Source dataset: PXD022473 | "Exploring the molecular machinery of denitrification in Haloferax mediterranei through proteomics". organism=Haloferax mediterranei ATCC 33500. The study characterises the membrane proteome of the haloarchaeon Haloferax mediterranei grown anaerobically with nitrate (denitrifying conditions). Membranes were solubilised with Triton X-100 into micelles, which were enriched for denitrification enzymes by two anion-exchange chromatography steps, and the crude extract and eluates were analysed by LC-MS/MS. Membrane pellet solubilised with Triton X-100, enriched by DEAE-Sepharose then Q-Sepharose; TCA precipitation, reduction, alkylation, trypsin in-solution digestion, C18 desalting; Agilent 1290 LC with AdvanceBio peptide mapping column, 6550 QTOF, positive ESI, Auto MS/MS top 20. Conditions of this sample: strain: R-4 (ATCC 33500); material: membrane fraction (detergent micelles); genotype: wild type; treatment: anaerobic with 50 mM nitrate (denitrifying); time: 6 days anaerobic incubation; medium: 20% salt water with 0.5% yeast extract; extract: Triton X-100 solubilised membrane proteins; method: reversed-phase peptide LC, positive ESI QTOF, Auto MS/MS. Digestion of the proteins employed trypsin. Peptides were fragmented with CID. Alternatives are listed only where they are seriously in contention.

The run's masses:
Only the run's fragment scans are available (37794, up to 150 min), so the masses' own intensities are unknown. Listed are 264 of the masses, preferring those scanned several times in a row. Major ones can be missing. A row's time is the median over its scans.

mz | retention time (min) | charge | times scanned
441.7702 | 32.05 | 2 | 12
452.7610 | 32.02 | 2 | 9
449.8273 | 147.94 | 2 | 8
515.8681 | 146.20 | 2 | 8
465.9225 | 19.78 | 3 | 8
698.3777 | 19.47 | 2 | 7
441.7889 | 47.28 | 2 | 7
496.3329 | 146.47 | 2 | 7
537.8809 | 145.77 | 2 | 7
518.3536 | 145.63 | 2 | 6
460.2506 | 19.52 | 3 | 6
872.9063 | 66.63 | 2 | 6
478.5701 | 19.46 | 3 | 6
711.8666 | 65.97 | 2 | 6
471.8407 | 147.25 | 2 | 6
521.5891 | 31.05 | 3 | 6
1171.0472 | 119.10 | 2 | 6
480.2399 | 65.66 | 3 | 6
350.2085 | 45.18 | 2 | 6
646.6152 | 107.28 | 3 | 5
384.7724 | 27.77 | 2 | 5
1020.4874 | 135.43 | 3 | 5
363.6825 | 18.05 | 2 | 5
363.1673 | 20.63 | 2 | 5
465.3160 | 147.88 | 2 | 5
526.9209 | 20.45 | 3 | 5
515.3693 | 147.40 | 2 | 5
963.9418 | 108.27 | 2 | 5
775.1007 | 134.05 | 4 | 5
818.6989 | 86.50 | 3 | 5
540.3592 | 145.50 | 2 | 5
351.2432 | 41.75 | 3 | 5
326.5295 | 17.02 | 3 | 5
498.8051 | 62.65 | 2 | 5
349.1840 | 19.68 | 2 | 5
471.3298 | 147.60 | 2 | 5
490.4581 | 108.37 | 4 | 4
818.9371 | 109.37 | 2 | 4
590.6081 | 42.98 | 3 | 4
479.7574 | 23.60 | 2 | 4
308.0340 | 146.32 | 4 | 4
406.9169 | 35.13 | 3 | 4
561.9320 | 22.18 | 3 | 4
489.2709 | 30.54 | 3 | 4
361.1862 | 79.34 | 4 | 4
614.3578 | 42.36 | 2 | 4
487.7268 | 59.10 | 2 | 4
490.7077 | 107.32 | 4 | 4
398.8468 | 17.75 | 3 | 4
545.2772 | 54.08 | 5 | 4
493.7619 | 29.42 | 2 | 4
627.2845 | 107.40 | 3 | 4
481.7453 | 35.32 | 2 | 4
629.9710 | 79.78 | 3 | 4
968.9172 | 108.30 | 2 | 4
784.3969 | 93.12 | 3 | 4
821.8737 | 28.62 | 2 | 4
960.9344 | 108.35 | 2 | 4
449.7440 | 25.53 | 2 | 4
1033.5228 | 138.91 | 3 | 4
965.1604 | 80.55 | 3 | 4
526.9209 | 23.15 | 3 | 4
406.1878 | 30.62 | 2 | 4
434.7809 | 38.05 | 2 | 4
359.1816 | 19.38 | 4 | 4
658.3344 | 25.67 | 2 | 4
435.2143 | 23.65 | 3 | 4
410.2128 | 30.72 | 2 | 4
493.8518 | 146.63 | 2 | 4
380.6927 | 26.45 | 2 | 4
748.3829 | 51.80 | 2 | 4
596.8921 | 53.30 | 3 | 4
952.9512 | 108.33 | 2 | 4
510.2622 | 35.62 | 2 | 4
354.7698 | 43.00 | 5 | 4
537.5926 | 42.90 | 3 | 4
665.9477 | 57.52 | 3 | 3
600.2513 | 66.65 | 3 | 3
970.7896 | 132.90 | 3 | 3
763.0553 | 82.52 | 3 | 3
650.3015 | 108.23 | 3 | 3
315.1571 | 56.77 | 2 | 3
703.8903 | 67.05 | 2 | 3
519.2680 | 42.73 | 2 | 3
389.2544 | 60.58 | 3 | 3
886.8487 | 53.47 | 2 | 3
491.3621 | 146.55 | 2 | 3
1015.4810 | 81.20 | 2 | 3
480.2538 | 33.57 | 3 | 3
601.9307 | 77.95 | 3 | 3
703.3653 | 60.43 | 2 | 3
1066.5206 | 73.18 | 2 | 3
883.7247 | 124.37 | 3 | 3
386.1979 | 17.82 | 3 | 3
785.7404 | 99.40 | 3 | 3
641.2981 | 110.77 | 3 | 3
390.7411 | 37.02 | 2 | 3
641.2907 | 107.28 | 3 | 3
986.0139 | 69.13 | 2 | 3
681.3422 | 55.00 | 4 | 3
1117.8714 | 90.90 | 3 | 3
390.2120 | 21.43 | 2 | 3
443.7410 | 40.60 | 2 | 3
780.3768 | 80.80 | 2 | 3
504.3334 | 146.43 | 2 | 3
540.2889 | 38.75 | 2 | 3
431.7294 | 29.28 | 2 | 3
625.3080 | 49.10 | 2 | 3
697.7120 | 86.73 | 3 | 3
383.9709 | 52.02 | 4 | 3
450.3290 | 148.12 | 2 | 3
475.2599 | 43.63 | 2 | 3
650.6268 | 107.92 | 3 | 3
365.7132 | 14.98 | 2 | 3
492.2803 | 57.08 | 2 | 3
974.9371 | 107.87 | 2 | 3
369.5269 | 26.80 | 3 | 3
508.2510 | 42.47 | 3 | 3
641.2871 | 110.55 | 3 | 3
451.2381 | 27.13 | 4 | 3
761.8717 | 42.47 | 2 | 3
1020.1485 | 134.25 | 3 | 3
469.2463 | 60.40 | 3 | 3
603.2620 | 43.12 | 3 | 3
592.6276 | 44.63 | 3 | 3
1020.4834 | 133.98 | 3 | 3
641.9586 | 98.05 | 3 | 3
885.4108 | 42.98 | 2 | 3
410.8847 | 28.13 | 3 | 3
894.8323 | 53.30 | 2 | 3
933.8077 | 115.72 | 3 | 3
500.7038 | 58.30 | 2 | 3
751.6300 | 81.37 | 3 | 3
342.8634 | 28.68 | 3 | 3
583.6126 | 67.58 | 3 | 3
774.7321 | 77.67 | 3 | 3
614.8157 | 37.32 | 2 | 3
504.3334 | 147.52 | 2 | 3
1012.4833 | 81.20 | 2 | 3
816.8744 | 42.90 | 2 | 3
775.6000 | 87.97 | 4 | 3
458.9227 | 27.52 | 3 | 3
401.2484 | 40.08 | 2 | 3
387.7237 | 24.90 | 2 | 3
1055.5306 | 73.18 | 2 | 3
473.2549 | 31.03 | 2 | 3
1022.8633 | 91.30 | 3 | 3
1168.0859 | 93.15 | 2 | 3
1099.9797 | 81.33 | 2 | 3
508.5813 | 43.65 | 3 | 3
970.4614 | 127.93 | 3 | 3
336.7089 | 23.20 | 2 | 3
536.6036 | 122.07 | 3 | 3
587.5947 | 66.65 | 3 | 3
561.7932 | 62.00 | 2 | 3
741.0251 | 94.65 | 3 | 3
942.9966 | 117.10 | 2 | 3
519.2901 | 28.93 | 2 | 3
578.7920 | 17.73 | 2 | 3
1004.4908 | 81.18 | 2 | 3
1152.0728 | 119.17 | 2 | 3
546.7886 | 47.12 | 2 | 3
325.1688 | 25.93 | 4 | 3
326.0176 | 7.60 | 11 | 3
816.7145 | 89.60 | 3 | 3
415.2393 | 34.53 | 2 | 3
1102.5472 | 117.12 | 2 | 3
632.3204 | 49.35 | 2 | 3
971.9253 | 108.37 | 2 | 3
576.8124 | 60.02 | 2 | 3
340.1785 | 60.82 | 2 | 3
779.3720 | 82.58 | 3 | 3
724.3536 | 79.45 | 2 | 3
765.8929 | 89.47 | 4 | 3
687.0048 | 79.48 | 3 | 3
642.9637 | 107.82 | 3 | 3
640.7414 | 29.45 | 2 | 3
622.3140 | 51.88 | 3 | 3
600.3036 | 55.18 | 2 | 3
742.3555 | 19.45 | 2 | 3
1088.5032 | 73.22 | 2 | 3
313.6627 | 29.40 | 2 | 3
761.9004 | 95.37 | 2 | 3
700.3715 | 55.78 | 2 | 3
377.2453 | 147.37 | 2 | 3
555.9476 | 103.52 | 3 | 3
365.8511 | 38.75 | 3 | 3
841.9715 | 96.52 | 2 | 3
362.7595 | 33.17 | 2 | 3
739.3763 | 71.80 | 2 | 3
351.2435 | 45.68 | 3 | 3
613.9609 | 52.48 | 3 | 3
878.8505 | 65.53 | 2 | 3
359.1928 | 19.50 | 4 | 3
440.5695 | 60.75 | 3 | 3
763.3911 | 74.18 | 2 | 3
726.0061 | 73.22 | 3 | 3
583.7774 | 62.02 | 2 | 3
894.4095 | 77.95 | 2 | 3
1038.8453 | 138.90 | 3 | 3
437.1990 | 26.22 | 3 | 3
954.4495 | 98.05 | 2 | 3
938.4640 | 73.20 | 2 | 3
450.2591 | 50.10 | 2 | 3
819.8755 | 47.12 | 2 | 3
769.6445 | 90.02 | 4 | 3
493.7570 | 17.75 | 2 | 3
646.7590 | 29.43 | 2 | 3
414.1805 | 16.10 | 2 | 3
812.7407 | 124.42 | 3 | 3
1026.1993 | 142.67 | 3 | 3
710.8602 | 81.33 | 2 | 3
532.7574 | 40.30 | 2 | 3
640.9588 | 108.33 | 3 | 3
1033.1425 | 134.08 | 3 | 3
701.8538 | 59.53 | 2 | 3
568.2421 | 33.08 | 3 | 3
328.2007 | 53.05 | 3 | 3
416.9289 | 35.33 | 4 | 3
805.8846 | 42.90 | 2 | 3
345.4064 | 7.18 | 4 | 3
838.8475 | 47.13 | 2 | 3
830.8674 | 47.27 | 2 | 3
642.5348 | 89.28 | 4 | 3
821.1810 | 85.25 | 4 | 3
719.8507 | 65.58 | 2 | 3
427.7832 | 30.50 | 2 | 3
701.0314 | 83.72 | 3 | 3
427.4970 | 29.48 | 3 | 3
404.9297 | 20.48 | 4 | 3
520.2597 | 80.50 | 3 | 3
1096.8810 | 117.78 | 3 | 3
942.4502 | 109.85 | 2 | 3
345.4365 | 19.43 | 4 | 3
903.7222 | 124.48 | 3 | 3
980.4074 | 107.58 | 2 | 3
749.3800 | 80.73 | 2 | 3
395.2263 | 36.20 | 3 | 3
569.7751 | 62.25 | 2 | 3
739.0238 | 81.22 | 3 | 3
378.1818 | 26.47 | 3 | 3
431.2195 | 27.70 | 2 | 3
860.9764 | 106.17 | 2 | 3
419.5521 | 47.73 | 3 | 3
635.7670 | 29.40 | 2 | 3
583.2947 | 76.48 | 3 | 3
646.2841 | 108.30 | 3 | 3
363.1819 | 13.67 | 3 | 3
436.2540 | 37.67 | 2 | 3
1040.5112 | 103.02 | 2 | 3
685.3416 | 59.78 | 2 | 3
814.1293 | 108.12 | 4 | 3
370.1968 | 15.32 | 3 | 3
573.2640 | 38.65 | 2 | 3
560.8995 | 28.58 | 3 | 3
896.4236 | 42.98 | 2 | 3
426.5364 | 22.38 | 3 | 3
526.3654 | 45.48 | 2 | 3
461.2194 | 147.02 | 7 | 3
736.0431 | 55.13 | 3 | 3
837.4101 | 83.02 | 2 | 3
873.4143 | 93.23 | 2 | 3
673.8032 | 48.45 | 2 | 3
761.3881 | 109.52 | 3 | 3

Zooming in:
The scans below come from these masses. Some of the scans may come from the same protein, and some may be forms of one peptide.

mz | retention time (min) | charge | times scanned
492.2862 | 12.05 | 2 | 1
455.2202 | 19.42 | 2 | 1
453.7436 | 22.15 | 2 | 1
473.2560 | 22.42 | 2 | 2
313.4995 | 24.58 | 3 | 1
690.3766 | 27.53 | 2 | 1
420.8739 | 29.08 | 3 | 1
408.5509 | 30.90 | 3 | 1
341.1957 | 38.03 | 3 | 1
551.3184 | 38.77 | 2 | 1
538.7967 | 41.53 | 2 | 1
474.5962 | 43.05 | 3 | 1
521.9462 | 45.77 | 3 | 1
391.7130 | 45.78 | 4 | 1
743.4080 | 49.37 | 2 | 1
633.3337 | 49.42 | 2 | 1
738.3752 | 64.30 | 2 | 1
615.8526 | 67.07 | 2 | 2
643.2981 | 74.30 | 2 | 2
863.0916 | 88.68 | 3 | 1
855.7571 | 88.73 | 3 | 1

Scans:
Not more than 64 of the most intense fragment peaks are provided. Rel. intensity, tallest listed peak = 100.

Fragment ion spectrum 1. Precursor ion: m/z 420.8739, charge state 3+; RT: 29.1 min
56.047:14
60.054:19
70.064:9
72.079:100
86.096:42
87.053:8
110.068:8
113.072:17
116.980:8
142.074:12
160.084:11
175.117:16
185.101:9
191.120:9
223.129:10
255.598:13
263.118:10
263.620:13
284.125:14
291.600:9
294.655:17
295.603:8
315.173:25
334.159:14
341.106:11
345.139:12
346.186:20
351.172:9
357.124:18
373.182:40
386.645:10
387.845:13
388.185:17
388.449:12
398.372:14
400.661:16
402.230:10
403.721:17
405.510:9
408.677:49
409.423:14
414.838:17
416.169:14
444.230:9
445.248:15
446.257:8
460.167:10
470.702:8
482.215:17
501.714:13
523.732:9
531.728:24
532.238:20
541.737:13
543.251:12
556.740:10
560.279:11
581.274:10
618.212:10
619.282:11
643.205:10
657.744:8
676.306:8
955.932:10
Interpreted peaks: y1 +R at 175.117, y3 +NG at 346.186, y4 +V at 445.248, y4++ at 223.129, y5 +D at 560.279, y6++ +D(ca) at 357.124, y9++ +VIH at 531.728, y10++ +V at 581.274, y10+++ at 387.845, b6++ at 351.172, b7++ +D at 408.677, y5-NH3 at 543.251, immonium V at 72.079, immonium L/I at 86.096, immonium H at 110.068
Assignment: VVVIHDDVNGR and a calcium ion in place of two protons (+37.947 Da), position not fixed by the fragments [probable]

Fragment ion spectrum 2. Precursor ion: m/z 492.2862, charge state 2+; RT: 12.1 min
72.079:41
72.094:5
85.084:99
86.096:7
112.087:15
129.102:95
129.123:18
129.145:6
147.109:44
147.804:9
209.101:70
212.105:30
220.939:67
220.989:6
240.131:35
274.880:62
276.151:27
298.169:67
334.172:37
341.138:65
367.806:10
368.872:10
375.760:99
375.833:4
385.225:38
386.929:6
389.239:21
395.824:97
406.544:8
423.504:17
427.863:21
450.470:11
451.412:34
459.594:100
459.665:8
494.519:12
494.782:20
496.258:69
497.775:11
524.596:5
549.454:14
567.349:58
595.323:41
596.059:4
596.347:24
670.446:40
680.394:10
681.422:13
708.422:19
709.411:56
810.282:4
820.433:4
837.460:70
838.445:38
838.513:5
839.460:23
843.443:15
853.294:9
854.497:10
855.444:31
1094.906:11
Interpreted peaks: y2 +EK at 276.151, y3 +I at 389.239, b4 at 496.258, b5 +V at 595.323, b5++ at 298.169, b6 +I at 708.422, b7 +E at 837.460, y1-H2O at 129.102, b7-NH3 at 820.433, immonium V at 72.079, immonium L/I at 86.096, immonium R-NH3 at 112.087
Assignment: RNPQVIEK [probable]

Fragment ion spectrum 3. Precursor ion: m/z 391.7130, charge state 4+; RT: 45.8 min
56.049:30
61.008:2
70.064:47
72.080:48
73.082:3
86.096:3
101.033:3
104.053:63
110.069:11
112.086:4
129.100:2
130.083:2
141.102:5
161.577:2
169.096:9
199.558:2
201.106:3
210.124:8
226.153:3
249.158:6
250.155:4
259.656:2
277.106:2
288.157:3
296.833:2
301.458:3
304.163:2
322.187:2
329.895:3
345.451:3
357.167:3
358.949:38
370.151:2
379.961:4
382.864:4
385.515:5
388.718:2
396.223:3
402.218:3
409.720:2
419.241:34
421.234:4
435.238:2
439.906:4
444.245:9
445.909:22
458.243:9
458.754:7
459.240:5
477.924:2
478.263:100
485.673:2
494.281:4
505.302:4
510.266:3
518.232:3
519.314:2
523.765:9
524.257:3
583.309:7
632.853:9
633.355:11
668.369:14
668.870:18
Interpreted peaks: y2 +FR at 322.187, y3 +P at 419.241, y3++ at 210.124, y4++ +V at 259.656, y10++ at 583.309, y11++ +V at 632.853, y12++ +A at 668.369, y12+++ at 445.909, y13+++ +P at 478.263, y13++++ at 358.949, b10++ at 523.765, y3-NH3 at 402.218, a2 at 201.106, int. PA-CO at 141.102, int. PA at 169.096, immonium P at 70.064, immonium V at 72.080, immonium M at 104.053, immonium H at 110.069, immonium R-NH3 at 112.086, immonium V isotope at 73.082, y11++ isotope at 633.355, y12++ isotope at 668.870
Assignment: MPAVARPEGHVPFR [confident]

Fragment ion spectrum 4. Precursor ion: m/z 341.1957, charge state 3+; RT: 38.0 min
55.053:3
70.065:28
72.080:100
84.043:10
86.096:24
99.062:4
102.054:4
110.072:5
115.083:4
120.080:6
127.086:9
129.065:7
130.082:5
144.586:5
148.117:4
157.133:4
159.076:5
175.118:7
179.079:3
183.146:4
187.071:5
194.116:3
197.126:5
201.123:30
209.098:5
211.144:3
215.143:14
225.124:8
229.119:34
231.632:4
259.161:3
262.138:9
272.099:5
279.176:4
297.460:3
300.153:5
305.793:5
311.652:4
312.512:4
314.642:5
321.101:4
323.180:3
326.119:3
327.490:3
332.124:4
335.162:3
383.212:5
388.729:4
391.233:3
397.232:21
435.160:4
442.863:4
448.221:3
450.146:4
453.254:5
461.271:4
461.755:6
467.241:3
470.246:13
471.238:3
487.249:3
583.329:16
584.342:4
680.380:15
Interpreted peaks: y1 +R at 175.118, y3 +HA at 383.212, y4 +S at 470.246, y5 +L at 583.329, y6 +P at 680.380, y7++ +I at 397.232, y8++ +E at 461.755, b2 +VE at 229.119, y7-NH3++ at 388.729, y8-NH3++ at 453.254, a2 at 201.123, int. IP-CO at 183.146, int. IP at 211.144, immonium P at 70.065, immonium V at 72.080, immonium E-H2O at 84.043, immonium L/I at 86.096, immonium E at 102.054, immonium H at 110.072
Assignment: VEIPLSHAR [probable]

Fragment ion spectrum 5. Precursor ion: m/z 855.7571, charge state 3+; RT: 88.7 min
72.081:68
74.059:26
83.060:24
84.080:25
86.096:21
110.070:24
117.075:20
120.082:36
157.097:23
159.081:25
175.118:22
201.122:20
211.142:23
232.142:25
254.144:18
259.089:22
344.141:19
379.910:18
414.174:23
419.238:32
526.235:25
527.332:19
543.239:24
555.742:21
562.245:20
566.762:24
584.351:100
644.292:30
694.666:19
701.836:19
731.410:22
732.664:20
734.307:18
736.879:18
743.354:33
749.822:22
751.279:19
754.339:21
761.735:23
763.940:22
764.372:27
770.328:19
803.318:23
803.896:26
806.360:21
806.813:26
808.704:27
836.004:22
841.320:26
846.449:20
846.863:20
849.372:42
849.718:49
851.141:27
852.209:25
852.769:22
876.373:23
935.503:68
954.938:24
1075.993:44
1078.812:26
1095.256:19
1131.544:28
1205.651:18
Interpreted peaks: y1 +R at 175.118, y5 at 527.332, y6 +G at 584.351, y7 +F at 731.410, y9 +FG at 935.503, b9 at 876.373, b12 +VGV at 1131.544, b6-H2O at 543.239, b7-H2O at 644.292, b8-H2O at 743.354, a1 at 74.059, immonium V at 72.081, immonium L/I at 86.096, immonium F at 120.082
Assignment: TGSDTVTVDVGVEANGGAFGFGPAAIR [possible]

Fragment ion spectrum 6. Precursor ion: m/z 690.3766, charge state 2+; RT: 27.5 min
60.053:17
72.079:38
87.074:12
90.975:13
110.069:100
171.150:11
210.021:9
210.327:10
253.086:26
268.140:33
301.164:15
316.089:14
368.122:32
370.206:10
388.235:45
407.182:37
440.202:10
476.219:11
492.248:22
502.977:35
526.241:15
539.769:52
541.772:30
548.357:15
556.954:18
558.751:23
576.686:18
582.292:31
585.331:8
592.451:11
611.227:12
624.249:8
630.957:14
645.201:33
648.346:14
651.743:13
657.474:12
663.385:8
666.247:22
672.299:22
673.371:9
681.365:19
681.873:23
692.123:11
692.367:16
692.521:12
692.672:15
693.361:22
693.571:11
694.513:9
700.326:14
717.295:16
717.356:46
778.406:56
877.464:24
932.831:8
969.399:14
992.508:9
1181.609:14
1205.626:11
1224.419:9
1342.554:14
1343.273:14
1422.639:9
Interpreted peaks: y3 +GRR at 388.235, y6 +DVN(deam) at 717.356, y9++ +IHD at 541.772, y10 +V at 1181.609, b5 at 548.357, b6 +D at 663.385, b7 +D at 778.406, b8 +V at 877.464, b9 +N(deam) at 992.508, b11 +GR at 1205.626, y6-NH3 at 700.326, y8-H2O++ at 476.219, y10-H2O++ at 582.292, a2 at 171.150, prec-H2O++ at 681.365, prec-NH3++ at 681.873, int. HDD at 368.122, immonium V at 72.079, immonium H at 110.069
Assignment: VVVIHDDVN(deam)GRR [confident]

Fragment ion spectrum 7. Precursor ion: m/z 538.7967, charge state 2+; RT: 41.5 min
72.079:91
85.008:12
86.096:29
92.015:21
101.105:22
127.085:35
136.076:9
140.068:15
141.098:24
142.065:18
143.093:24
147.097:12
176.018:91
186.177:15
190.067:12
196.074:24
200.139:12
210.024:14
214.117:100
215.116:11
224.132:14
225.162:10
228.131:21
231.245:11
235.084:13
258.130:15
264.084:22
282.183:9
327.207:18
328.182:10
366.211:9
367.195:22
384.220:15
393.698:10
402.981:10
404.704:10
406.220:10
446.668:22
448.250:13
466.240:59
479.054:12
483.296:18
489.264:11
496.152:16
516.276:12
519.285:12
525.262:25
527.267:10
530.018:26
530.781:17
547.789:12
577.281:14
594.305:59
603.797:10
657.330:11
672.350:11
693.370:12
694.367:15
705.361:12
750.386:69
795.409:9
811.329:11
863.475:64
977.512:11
Interpreted peaks: y4 at 466.240, y5 +Q at 594.305, y6 +V at 693.370, y7 +G at 750.386, y8 +L at 863.475, y9 +N at 977.512, y9++ at 489.264, b2 +VN at 214.117, b3 +L at 327.207, b4 +G at 384.220, b5 +V at 483.296, y2-NH3 at 215.116, y5-NH3 at 577.281, b4-H2O at 366.211, b4-NH3 at 367.195, immonium V at 72.079, immonium L/I at 86.096, immonium Y at 136.076
Assignment: VNLGVQYAGR [confident]

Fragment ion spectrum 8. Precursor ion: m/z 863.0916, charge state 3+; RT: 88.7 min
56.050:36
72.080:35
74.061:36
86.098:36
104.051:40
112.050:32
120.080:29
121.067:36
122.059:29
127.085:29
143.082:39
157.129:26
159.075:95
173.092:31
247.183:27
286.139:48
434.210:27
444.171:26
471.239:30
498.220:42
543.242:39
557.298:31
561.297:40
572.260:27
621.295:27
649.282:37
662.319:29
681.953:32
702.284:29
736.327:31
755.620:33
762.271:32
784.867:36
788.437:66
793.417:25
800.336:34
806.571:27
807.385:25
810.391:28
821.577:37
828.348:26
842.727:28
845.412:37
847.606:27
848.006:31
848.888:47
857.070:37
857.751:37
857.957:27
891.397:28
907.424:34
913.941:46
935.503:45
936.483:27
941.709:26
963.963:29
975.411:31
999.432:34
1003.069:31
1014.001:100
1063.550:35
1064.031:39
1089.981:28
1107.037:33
Interpreted peaks: y8 at 788.437, y9 +F at 935.503, y11 +GA at 1063.550, y19++ at 913.941, y21++ +TV at 1014.001, y25+++ at 810.391, b2 +TG at 159.075, b5-H2O at 444.171, b6-H2O at 543.242, a1 at 74.061, prec-H2O+++ at 857.070, int. GVE at 286.139, immonium V at 72.080, immonium L/I at 86.098, immonium F at 120.080
Assignment: TGSDTVTVDVGVEANGGAFGFGPAAIR plus a sodium ion in place of a proton (+21.982 Da), site not determined [possible]

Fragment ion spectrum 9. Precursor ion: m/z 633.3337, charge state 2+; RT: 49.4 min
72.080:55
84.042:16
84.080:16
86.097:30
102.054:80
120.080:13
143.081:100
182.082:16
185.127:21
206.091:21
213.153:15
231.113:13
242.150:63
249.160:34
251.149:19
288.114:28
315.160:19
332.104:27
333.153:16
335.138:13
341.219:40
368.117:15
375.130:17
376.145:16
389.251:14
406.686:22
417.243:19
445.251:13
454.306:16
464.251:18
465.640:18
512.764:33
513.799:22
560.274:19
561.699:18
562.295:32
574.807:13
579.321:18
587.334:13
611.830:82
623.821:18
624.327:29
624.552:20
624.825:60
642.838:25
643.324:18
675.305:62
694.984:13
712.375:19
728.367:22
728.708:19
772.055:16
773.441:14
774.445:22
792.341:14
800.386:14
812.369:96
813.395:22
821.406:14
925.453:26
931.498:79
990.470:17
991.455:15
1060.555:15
Interpreted peaks: y4 at 445.251, y5 +D at 560.274, y6 +D at 675.305, y7 +H at 812.369, y7++ at 406.686, y8 +I at 925.453, y9++ +V at 512.764, y10++ +V at 562.295, b1 +(carb)-V at 143.081, b2 +V at 242.150, b3 +V at 341.219, b4 +I at 454.306, b7 +HDD at 821.406, prec-H2O++ at 624.327, prec-NH3++ at 624.825, int. IH at 251.149, int. HDD at 368.117, immonium V at 72.080, immonium L/I at 86.097
Assignment: (carb)-VVVIHDDVNGR [probable]

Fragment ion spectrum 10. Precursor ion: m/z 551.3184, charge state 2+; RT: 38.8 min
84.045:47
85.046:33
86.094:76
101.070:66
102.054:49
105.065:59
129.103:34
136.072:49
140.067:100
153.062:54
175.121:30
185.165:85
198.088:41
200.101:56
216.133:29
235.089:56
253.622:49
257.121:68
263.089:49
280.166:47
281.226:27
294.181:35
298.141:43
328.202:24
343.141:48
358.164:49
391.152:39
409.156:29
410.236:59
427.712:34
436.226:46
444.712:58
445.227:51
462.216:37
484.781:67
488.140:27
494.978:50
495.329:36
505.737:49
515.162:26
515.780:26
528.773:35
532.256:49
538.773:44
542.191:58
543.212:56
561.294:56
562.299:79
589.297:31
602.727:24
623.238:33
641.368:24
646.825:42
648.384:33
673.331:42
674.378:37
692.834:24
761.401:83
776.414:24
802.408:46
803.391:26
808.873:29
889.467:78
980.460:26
Interpreted peaks: y1 +R at 175.121, y5 at 561.294, y6 +I at 674.378, y7 +S at 761.401, y8 +Q at 889.467, y8-H2O++ at 436.226, b4-H2O at 410.236, a2 at 185.165, immonium E-H2O at 84.045, immonium L/I at 86.094, immonium Q at 101.070, immonium E at 102.054
Assignment: LVQSIVASER [confident]

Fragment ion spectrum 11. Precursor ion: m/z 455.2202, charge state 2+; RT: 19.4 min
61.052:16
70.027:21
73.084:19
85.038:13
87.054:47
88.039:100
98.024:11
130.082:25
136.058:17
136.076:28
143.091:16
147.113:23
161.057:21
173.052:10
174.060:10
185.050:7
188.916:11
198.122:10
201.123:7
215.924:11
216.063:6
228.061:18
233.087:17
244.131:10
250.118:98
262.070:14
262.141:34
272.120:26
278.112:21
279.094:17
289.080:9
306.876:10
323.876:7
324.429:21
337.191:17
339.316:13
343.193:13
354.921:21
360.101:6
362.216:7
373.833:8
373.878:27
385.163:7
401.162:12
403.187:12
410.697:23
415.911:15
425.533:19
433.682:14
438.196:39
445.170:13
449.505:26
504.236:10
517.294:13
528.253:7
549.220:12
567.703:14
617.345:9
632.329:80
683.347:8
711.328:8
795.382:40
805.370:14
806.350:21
Interpreted peaks: y1 +K at 147.113, y2 +D at 262.141, y5 +GVV at 517.294, y6 +D at 632.329, y7 +Y at 795.382, b2 +NY at 278.112, b5 +DGV at 549.220, y2-H2O at 244.131, y3-H2O at 343.193, a1 at 87.054, a2 at 250.118, immonium D at 88.039, immonium Y at 136.076
Assignment: NYDGVVDK [confident]

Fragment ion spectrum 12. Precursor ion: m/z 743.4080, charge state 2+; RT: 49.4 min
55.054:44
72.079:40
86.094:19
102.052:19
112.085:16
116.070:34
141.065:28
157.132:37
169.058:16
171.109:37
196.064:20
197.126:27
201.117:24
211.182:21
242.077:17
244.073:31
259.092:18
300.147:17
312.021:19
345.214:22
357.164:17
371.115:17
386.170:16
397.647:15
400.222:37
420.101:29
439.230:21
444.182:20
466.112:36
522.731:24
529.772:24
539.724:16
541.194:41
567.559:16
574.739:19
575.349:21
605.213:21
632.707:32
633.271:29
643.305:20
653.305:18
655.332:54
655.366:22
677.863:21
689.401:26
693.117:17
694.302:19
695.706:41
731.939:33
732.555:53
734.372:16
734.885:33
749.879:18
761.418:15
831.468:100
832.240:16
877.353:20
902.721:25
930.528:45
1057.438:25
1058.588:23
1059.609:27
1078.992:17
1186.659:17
Interpreted peaks: y5 at 575.349, y6 +N at 689.401, y8 +AA at 831.468, y9 +V at 930.528, y10 +Q at 1058.588, y12 +GA at 1186.659, b7 at 655.332, y14-H2O++ at 677.863, prec-NH3++ at 734.885, immonium V at 72.079, immonium L/I at 86.094, immonium R-NH3 at 112.085
Assignment: IGEGAQVAANSLVTR [probable]

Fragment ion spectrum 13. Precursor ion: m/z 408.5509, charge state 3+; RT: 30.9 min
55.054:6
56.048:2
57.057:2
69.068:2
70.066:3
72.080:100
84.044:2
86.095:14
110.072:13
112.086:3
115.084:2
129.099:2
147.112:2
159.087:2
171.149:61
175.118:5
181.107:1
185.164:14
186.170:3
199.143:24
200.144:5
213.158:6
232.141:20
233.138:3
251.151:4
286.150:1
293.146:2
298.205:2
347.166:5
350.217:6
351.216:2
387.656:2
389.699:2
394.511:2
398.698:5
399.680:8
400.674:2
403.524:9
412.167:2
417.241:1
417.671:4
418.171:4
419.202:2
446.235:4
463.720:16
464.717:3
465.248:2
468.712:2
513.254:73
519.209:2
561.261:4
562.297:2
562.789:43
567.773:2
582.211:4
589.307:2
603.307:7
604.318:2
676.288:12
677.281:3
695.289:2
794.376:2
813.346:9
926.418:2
Relative to scan 1, the neutral mass is about 36.97 Da lighter. Recurring here: that scan's y1. Shifted by that mass, divided by the ion's charge: that scan's y9++ to 513.254, y10++ to 562.789.
Interpreted peaks: y1 +R at 175.118, y2 +G at 232.141, y3 +N(deam) at 347.166, y4 +V at 446.235, y5 +D at 561.261, y6 +D at 676.288, y7 +H at 813.346, y8++ +I at 463.720, y9++ +V at 513.254, y10++ +V at 562.789, b2 +VV at 199.143, a2 at 171.149, int. VI-CO at 185.164, int. VI at 213.158, int. IH at 251.151, int. VIH at 350.217, immonium V at 72.080, immonium L/I at 86.095, immonium H at 110.072, immonium R-NH3 at 112.086
Assignment: VVVIHDDVN(deam)GR [confident]

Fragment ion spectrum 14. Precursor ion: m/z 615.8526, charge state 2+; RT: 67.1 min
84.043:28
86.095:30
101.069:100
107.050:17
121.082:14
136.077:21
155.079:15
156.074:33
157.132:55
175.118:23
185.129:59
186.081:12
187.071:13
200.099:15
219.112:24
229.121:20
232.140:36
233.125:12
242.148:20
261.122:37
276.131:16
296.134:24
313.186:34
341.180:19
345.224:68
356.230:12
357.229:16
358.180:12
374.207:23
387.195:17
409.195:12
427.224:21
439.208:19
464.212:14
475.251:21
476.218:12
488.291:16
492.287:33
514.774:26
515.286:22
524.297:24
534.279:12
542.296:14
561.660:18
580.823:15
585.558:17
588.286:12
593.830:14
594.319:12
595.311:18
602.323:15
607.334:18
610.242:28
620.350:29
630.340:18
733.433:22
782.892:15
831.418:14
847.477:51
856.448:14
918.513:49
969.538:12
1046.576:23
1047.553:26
Interpreted peaks: y1 +R at 175.118, y2 +G at 232.140, y3 +L at 345.224, y4 +F at 492.287, y5 +Q at 620.350, y6 +I at 733.433, y7 +N at 847.477, y8 +A at 918.513, y9 +Q at 1046.576, b2 +AL at 185.129, b3 +Q at 313.186, b6-NH3 at 594.319, a2 at 157.132, prec-NH3++ at 607.334, immonium Q-NH3 at 84.043, immonium L/I at 86.095, immonium Q at 101.069
Assignment: ALQANIQFLGR [confident]

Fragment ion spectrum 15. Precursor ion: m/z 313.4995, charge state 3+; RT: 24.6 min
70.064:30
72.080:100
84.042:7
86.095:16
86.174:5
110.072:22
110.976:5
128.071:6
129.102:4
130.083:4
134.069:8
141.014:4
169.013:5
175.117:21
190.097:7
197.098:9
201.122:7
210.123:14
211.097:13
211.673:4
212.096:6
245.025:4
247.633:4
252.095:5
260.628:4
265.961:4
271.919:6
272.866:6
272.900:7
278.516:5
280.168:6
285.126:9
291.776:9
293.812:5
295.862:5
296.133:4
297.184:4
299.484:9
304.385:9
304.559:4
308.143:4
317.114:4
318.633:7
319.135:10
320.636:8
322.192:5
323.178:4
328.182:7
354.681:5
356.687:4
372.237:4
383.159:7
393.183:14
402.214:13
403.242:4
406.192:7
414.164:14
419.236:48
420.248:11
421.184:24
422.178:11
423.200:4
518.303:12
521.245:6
Against scan 3, the neutral mass is about 625.35 Da lighter. Shared peaks include that scan's y2, y3 and y3++. Moved by the same mass, divided by the ion's charge: that scan's b10++ to 211.097 (b4++ here).
Interpreted peaks: y1 +R at 175.117, y2 +F at 322.192, y3 +P at 419.236, y3++ at 210.123, y4 +V at 518.303, y5++ +H at 328.182, b4 at 421.184, b4++ at 211.097, b5++ +V at 260.628, y3-NH3 at 402.214, a4 at 393.183, immonium P at 70.064, immonium V at 72.080, immonium E-H2O at 84.042, immonium H at 110.072
Assignment: PEGHVPFR [probable]

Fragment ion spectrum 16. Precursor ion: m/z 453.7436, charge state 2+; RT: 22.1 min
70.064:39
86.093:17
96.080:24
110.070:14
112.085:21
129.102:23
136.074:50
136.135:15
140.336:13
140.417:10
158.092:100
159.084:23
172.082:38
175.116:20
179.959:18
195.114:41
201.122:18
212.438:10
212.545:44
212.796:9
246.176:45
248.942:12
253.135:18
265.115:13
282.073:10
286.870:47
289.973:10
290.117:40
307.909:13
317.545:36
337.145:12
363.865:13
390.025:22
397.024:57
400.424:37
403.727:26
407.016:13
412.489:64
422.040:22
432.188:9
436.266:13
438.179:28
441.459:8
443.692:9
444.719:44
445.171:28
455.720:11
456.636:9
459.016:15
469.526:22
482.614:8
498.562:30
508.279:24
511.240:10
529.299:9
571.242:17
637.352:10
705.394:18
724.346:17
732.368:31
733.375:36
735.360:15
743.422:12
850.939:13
Interpreted peaks: none
Assignment: not identified

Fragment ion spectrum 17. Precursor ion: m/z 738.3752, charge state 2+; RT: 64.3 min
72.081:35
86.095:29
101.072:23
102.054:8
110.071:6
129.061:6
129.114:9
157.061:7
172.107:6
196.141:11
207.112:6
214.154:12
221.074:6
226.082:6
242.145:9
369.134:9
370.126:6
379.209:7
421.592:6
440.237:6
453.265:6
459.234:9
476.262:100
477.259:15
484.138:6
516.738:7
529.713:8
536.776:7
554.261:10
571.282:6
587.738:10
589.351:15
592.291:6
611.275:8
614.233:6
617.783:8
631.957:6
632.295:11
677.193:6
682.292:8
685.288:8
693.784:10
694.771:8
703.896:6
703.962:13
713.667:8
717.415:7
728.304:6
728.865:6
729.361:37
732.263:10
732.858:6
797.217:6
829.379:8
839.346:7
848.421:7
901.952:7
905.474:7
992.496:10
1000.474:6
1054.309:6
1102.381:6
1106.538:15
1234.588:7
Interpreted peaks: y3 +GFR at 379.209, y4 +P at 476.262, y5 +I at 589.351, y6 +Q at 717.415, y8 +GM at 905.474, y9 +S at 992.496, y10 +N at 1106.538, y11 +Q at 1234.588, b2 +QI at 242.145, b5 +QNS at 571.282, b9 at 1000.474, y4-NH3 at 459.234, b5-NH3 at 554.261, b6-NH3 at 611.275, a1 at 101.072, a2 at 214.154, prec-H2O++ at 729.361, immonium L/I at 86.095, immonium R at 129.114
Assignment: QIQNSGMQIPGFR [confident]

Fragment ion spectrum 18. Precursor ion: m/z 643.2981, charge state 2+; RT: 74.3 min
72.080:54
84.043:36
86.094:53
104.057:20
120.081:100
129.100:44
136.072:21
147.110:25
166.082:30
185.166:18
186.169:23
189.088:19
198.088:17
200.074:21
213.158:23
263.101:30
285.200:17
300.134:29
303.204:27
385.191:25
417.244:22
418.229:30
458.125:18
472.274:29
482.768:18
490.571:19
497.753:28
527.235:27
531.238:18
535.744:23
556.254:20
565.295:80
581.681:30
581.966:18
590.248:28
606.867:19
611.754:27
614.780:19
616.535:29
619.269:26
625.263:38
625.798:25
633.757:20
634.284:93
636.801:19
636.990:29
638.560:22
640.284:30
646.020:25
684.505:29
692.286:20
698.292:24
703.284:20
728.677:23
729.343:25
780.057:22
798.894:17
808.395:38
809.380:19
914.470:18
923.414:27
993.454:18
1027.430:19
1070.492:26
Interpreted peaks: y3 +GVK at 303.204, y4 +D at 418.229, y5 +F at 565.295, y7 +GW at 808.395, y8 +D at 923.414, y9 +F at 1070.492, y9++ at 535.744, y1-H2O at 129.100, y9-NH3++ at 527.235, b2-H2O at 198.088, b6-H2O at 703.284, prec-H2O++ at 634.284, immonium V at 72.080, immonium Q-NH3 at 84.043, immonium F at 120.081
Assignment: QSFDGWFDGVK [confident]

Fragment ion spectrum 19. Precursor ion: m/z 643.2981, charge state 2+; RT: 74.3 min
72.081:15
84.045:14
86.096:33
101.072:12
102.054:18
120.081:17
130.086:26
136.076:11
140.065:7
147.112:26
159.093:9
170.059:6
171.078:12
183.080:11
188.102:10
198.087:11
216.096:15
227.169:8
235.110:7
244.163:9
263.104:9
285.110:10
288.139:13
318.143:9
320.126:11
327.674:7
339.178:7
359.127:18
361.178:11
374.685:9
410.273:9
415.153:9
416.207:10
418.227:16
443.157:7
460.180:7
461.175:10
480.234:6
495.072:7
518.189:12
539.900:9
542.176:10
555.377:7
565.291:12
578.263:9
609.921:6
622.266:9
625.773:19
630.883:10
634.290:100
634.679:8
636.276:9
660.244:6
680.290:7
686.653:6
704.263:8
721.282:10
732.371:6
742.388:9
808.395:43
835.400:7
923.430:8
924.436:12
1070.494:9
Same precursor as scan 18 and at about the same time. The peaks in common include scan 18's y4, y5, y7, y8 and y9.
Interpreted peaks: y1 +K at 147.112, y4 +DGV at 418.227, y5 +F at 565.291, y7 +GW at 808.395, y8 +D at 923.430, y9 +F at 1070.494, b2 +QS at 216.096, b6 at 721.282, y1-NH3 at 130.086, b2-H2O at 198.087, b4-H2O at 460.180, b4-NH3 at 461.175, b5-NH3 at 518.189, b6-NH3 at 704.263, a1 at 101.072, a2 at 188.102, prec-H2O++ at 634.290, immonium V at 72.081, immonium Q-NH3 at 84.045, immonium F at 120.081, immonium W at 159.093
Assignment: QSFDGWFDGVK [confident]

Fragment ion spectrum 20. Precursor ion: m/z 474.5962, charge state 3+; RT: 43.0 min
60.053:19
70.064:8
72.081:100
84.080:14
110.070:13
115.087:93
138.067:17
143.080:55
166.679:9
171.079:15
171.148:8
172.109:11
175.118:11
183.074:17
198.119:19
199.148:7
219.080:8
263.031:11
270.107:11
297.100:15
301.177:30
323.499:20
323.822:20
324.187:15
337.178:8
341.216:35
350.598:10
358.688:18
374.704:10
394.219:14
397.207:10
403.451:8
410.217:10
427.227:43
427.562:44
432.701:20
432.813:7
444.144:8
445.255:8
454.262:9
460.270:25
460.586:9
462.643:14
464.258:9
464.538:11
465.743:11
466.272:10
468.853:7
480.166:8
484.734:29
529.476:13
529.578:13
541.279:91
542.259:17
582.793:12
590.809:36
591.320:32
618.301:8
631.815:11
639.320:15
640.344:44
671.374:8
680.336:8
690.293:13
Against scan 9, this peptide measures about 156.11 Da heavier. The peaks in common include that scan's b1 and b3. Moved by the same mass, divided by the ion's charge: that scan's y7++ to 484.734 (y8++ here), y9++ to 590.809 (y10++ here), y10++ to 640.344 (y11++ here).
Interpreted peaks: y1 +R at 175.118, y5++ at 301.177, y6++ +D at 358.688, y8++ +HD at 484.734, y9++ +I at 541.279, y10++ +V at 590.809, y11++ +V at 640.344, b1 +(carb)-V at 143.080, b3 +VV at 341.216, a1 at 115.087, immonium V at 72.081, immonium H at 110.070
Assignment: (carb)-VVVIHDDVNGRR [probable]

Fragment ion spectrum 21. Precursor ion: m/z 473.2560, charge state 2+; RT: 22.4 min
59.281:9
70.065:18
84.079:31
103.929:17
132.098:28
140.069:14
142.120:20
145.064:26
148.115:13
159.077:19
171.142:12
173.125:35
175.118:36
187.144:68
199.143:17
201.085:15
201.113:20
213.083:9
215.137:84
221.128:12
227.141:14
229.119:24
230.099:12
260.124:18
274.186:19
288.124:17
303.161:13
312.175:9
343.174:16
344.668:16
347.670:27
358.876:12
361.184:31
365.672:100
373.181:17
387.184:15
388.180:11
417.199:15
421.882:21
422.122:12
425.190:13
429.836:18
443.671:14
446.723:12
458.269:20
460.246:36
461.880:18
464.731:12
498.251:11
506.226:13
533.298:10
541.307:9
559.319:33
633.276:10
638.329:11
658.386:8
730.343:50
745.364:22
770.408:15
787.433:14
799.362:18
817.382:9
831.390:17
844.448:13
Interpreted peaks: y1 +R at 175.118, y3 +GE at 361.184, y4 +V at 460.246, y5 +V at 559.319, y6 +V at 658.386, y7 +E at 787.433, y8 +G at 844.448, b2 +TG at 159.077, b3 +E at 288.124, b4 +V at 387.184, y3-H2O at 343.174, y5-H2O at 541.307, y7-NH3 at 770.408, a3 at 260.124
Assignment: TGEVVVGER [confident]

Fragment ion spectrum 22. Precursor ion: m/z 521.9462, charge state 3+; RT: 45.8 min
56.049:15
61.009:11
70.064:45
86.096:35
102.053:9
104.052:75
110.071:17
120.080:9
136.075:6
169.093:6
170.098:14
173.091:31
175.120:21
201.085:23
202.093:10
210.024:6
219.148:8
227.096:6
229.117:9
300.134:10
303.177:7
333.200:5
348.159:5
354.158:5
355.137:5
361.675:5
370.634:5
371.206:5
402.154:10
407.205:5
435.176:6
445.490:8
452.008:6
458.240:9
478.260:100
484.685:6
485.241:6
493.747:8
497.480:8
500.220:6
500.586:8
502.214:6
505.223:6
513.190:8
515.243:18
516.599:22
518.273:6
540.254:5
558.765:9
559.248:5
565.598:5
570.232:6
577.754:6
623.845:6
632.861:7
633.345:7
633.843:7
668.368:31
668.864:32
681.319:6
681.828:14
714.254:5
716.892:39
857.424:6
Interpreted peaks: y1 +R at 175.120, y11++ at 632.861, y12++ +A at 668.368, y13++ +P at 716.892, b3 +MPA at 300.134, y11-H2O++ at 623.845, b10-NH3++ at 515.243, immonium P at 70.064, immonium M at 104.052, immonium H at 110.071, immonium F at 120.080
Assignment: MPAVARPEGHVPFR [probable]

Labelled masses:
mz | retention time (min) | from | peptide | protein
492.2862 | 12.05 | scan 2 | RNPQVIEK | secY
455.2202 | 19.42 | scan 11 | NYDGVVDK | petE
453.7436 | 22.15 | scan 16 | unassigned | -
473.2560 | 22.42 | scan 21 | TGEVVVGER | maa
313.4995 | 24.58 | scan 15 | PEGHVPFR | secY
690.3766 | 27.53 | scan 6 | VVVIHDDVN(deam)GRR | Lipoprotein (I3R1W2)
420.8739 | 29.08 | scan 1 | VVVIHDDVNGR + a calcium ion in place of two protons (+37.947 Da) (site open) | Lipoprotein (I3R1W2)
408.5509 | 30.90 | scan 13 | VVVIHDDVN(deam)GR | Lipoprotein (I3R1W2)
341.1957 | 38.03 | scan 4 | VEIPLSHAR | secY
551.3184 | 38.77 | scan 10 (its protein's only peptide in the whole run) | LVQSIVASER | dppC (rests on one peptide)
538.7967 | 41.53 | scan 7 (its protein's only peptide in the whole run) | VNLGVQYAGR | Uncharacterized protein (I3R3I9) (rests on one peptide)
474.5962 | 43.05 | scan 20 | (carb)-VVVIHDDVNGRR | Lipoprotein (I3R1W2)
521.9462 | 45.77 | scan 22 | MPAVARPEGHVPFR | secY
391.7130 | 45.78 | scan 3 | MPAVARPEGHVPFR | secY
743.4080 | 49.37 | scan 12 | IGEGAQVAANSLVTR | maa
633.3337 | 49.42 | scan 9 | (carb)-VVVIHDDVNGR | Lipoprotein (I3R1W2)
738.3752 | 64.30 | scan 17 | QIQNSGMQIPGFR | secY
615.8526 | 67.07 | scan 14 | ALQANIQFLGR | secY
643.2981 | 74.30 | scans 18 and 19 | QSFDGWFDGVK | petE
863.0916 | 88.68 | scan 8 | TGSDTVTVDVGVEANGGAFGFGPAAIR plus a sodium ion in place of a proton (+21.982 Da), site not determined (only a guess) | petE, if the peptide is right
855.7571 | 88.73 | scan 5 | TGSDTVTVDVGVEANGGAFGFGPAAIR (uncertain) | petE, if the peptide is right

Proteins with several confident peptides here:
- Scans 1, 6, 9, 13 and 20: 2 peptides of Lipoprotein (HFX_0491, I3R1W2). These scans cover residues 144-155 of its 164 residues.
- Scans 2, 3, 4, 14, 15, 17 and 22: 6 peptides of Protein translocase subunit SecY (secY, I3R7N6). These scans cover residues 14-27, 267-275, 300-310 and 398-418 of its 489 residues.
- Scans 11, 18 and 19: 2 peptides of Halocyanin (petE, I3R6L5). These scans cover residues 69-87 of its 182 residues. Scans 5 and 8 may belong here too.
- Scans 12 and 21: 2 peptides of Acetyltransferase (maa, I3R5E6). These scans cover residues 115-123 and 138-152 of its 176 residues.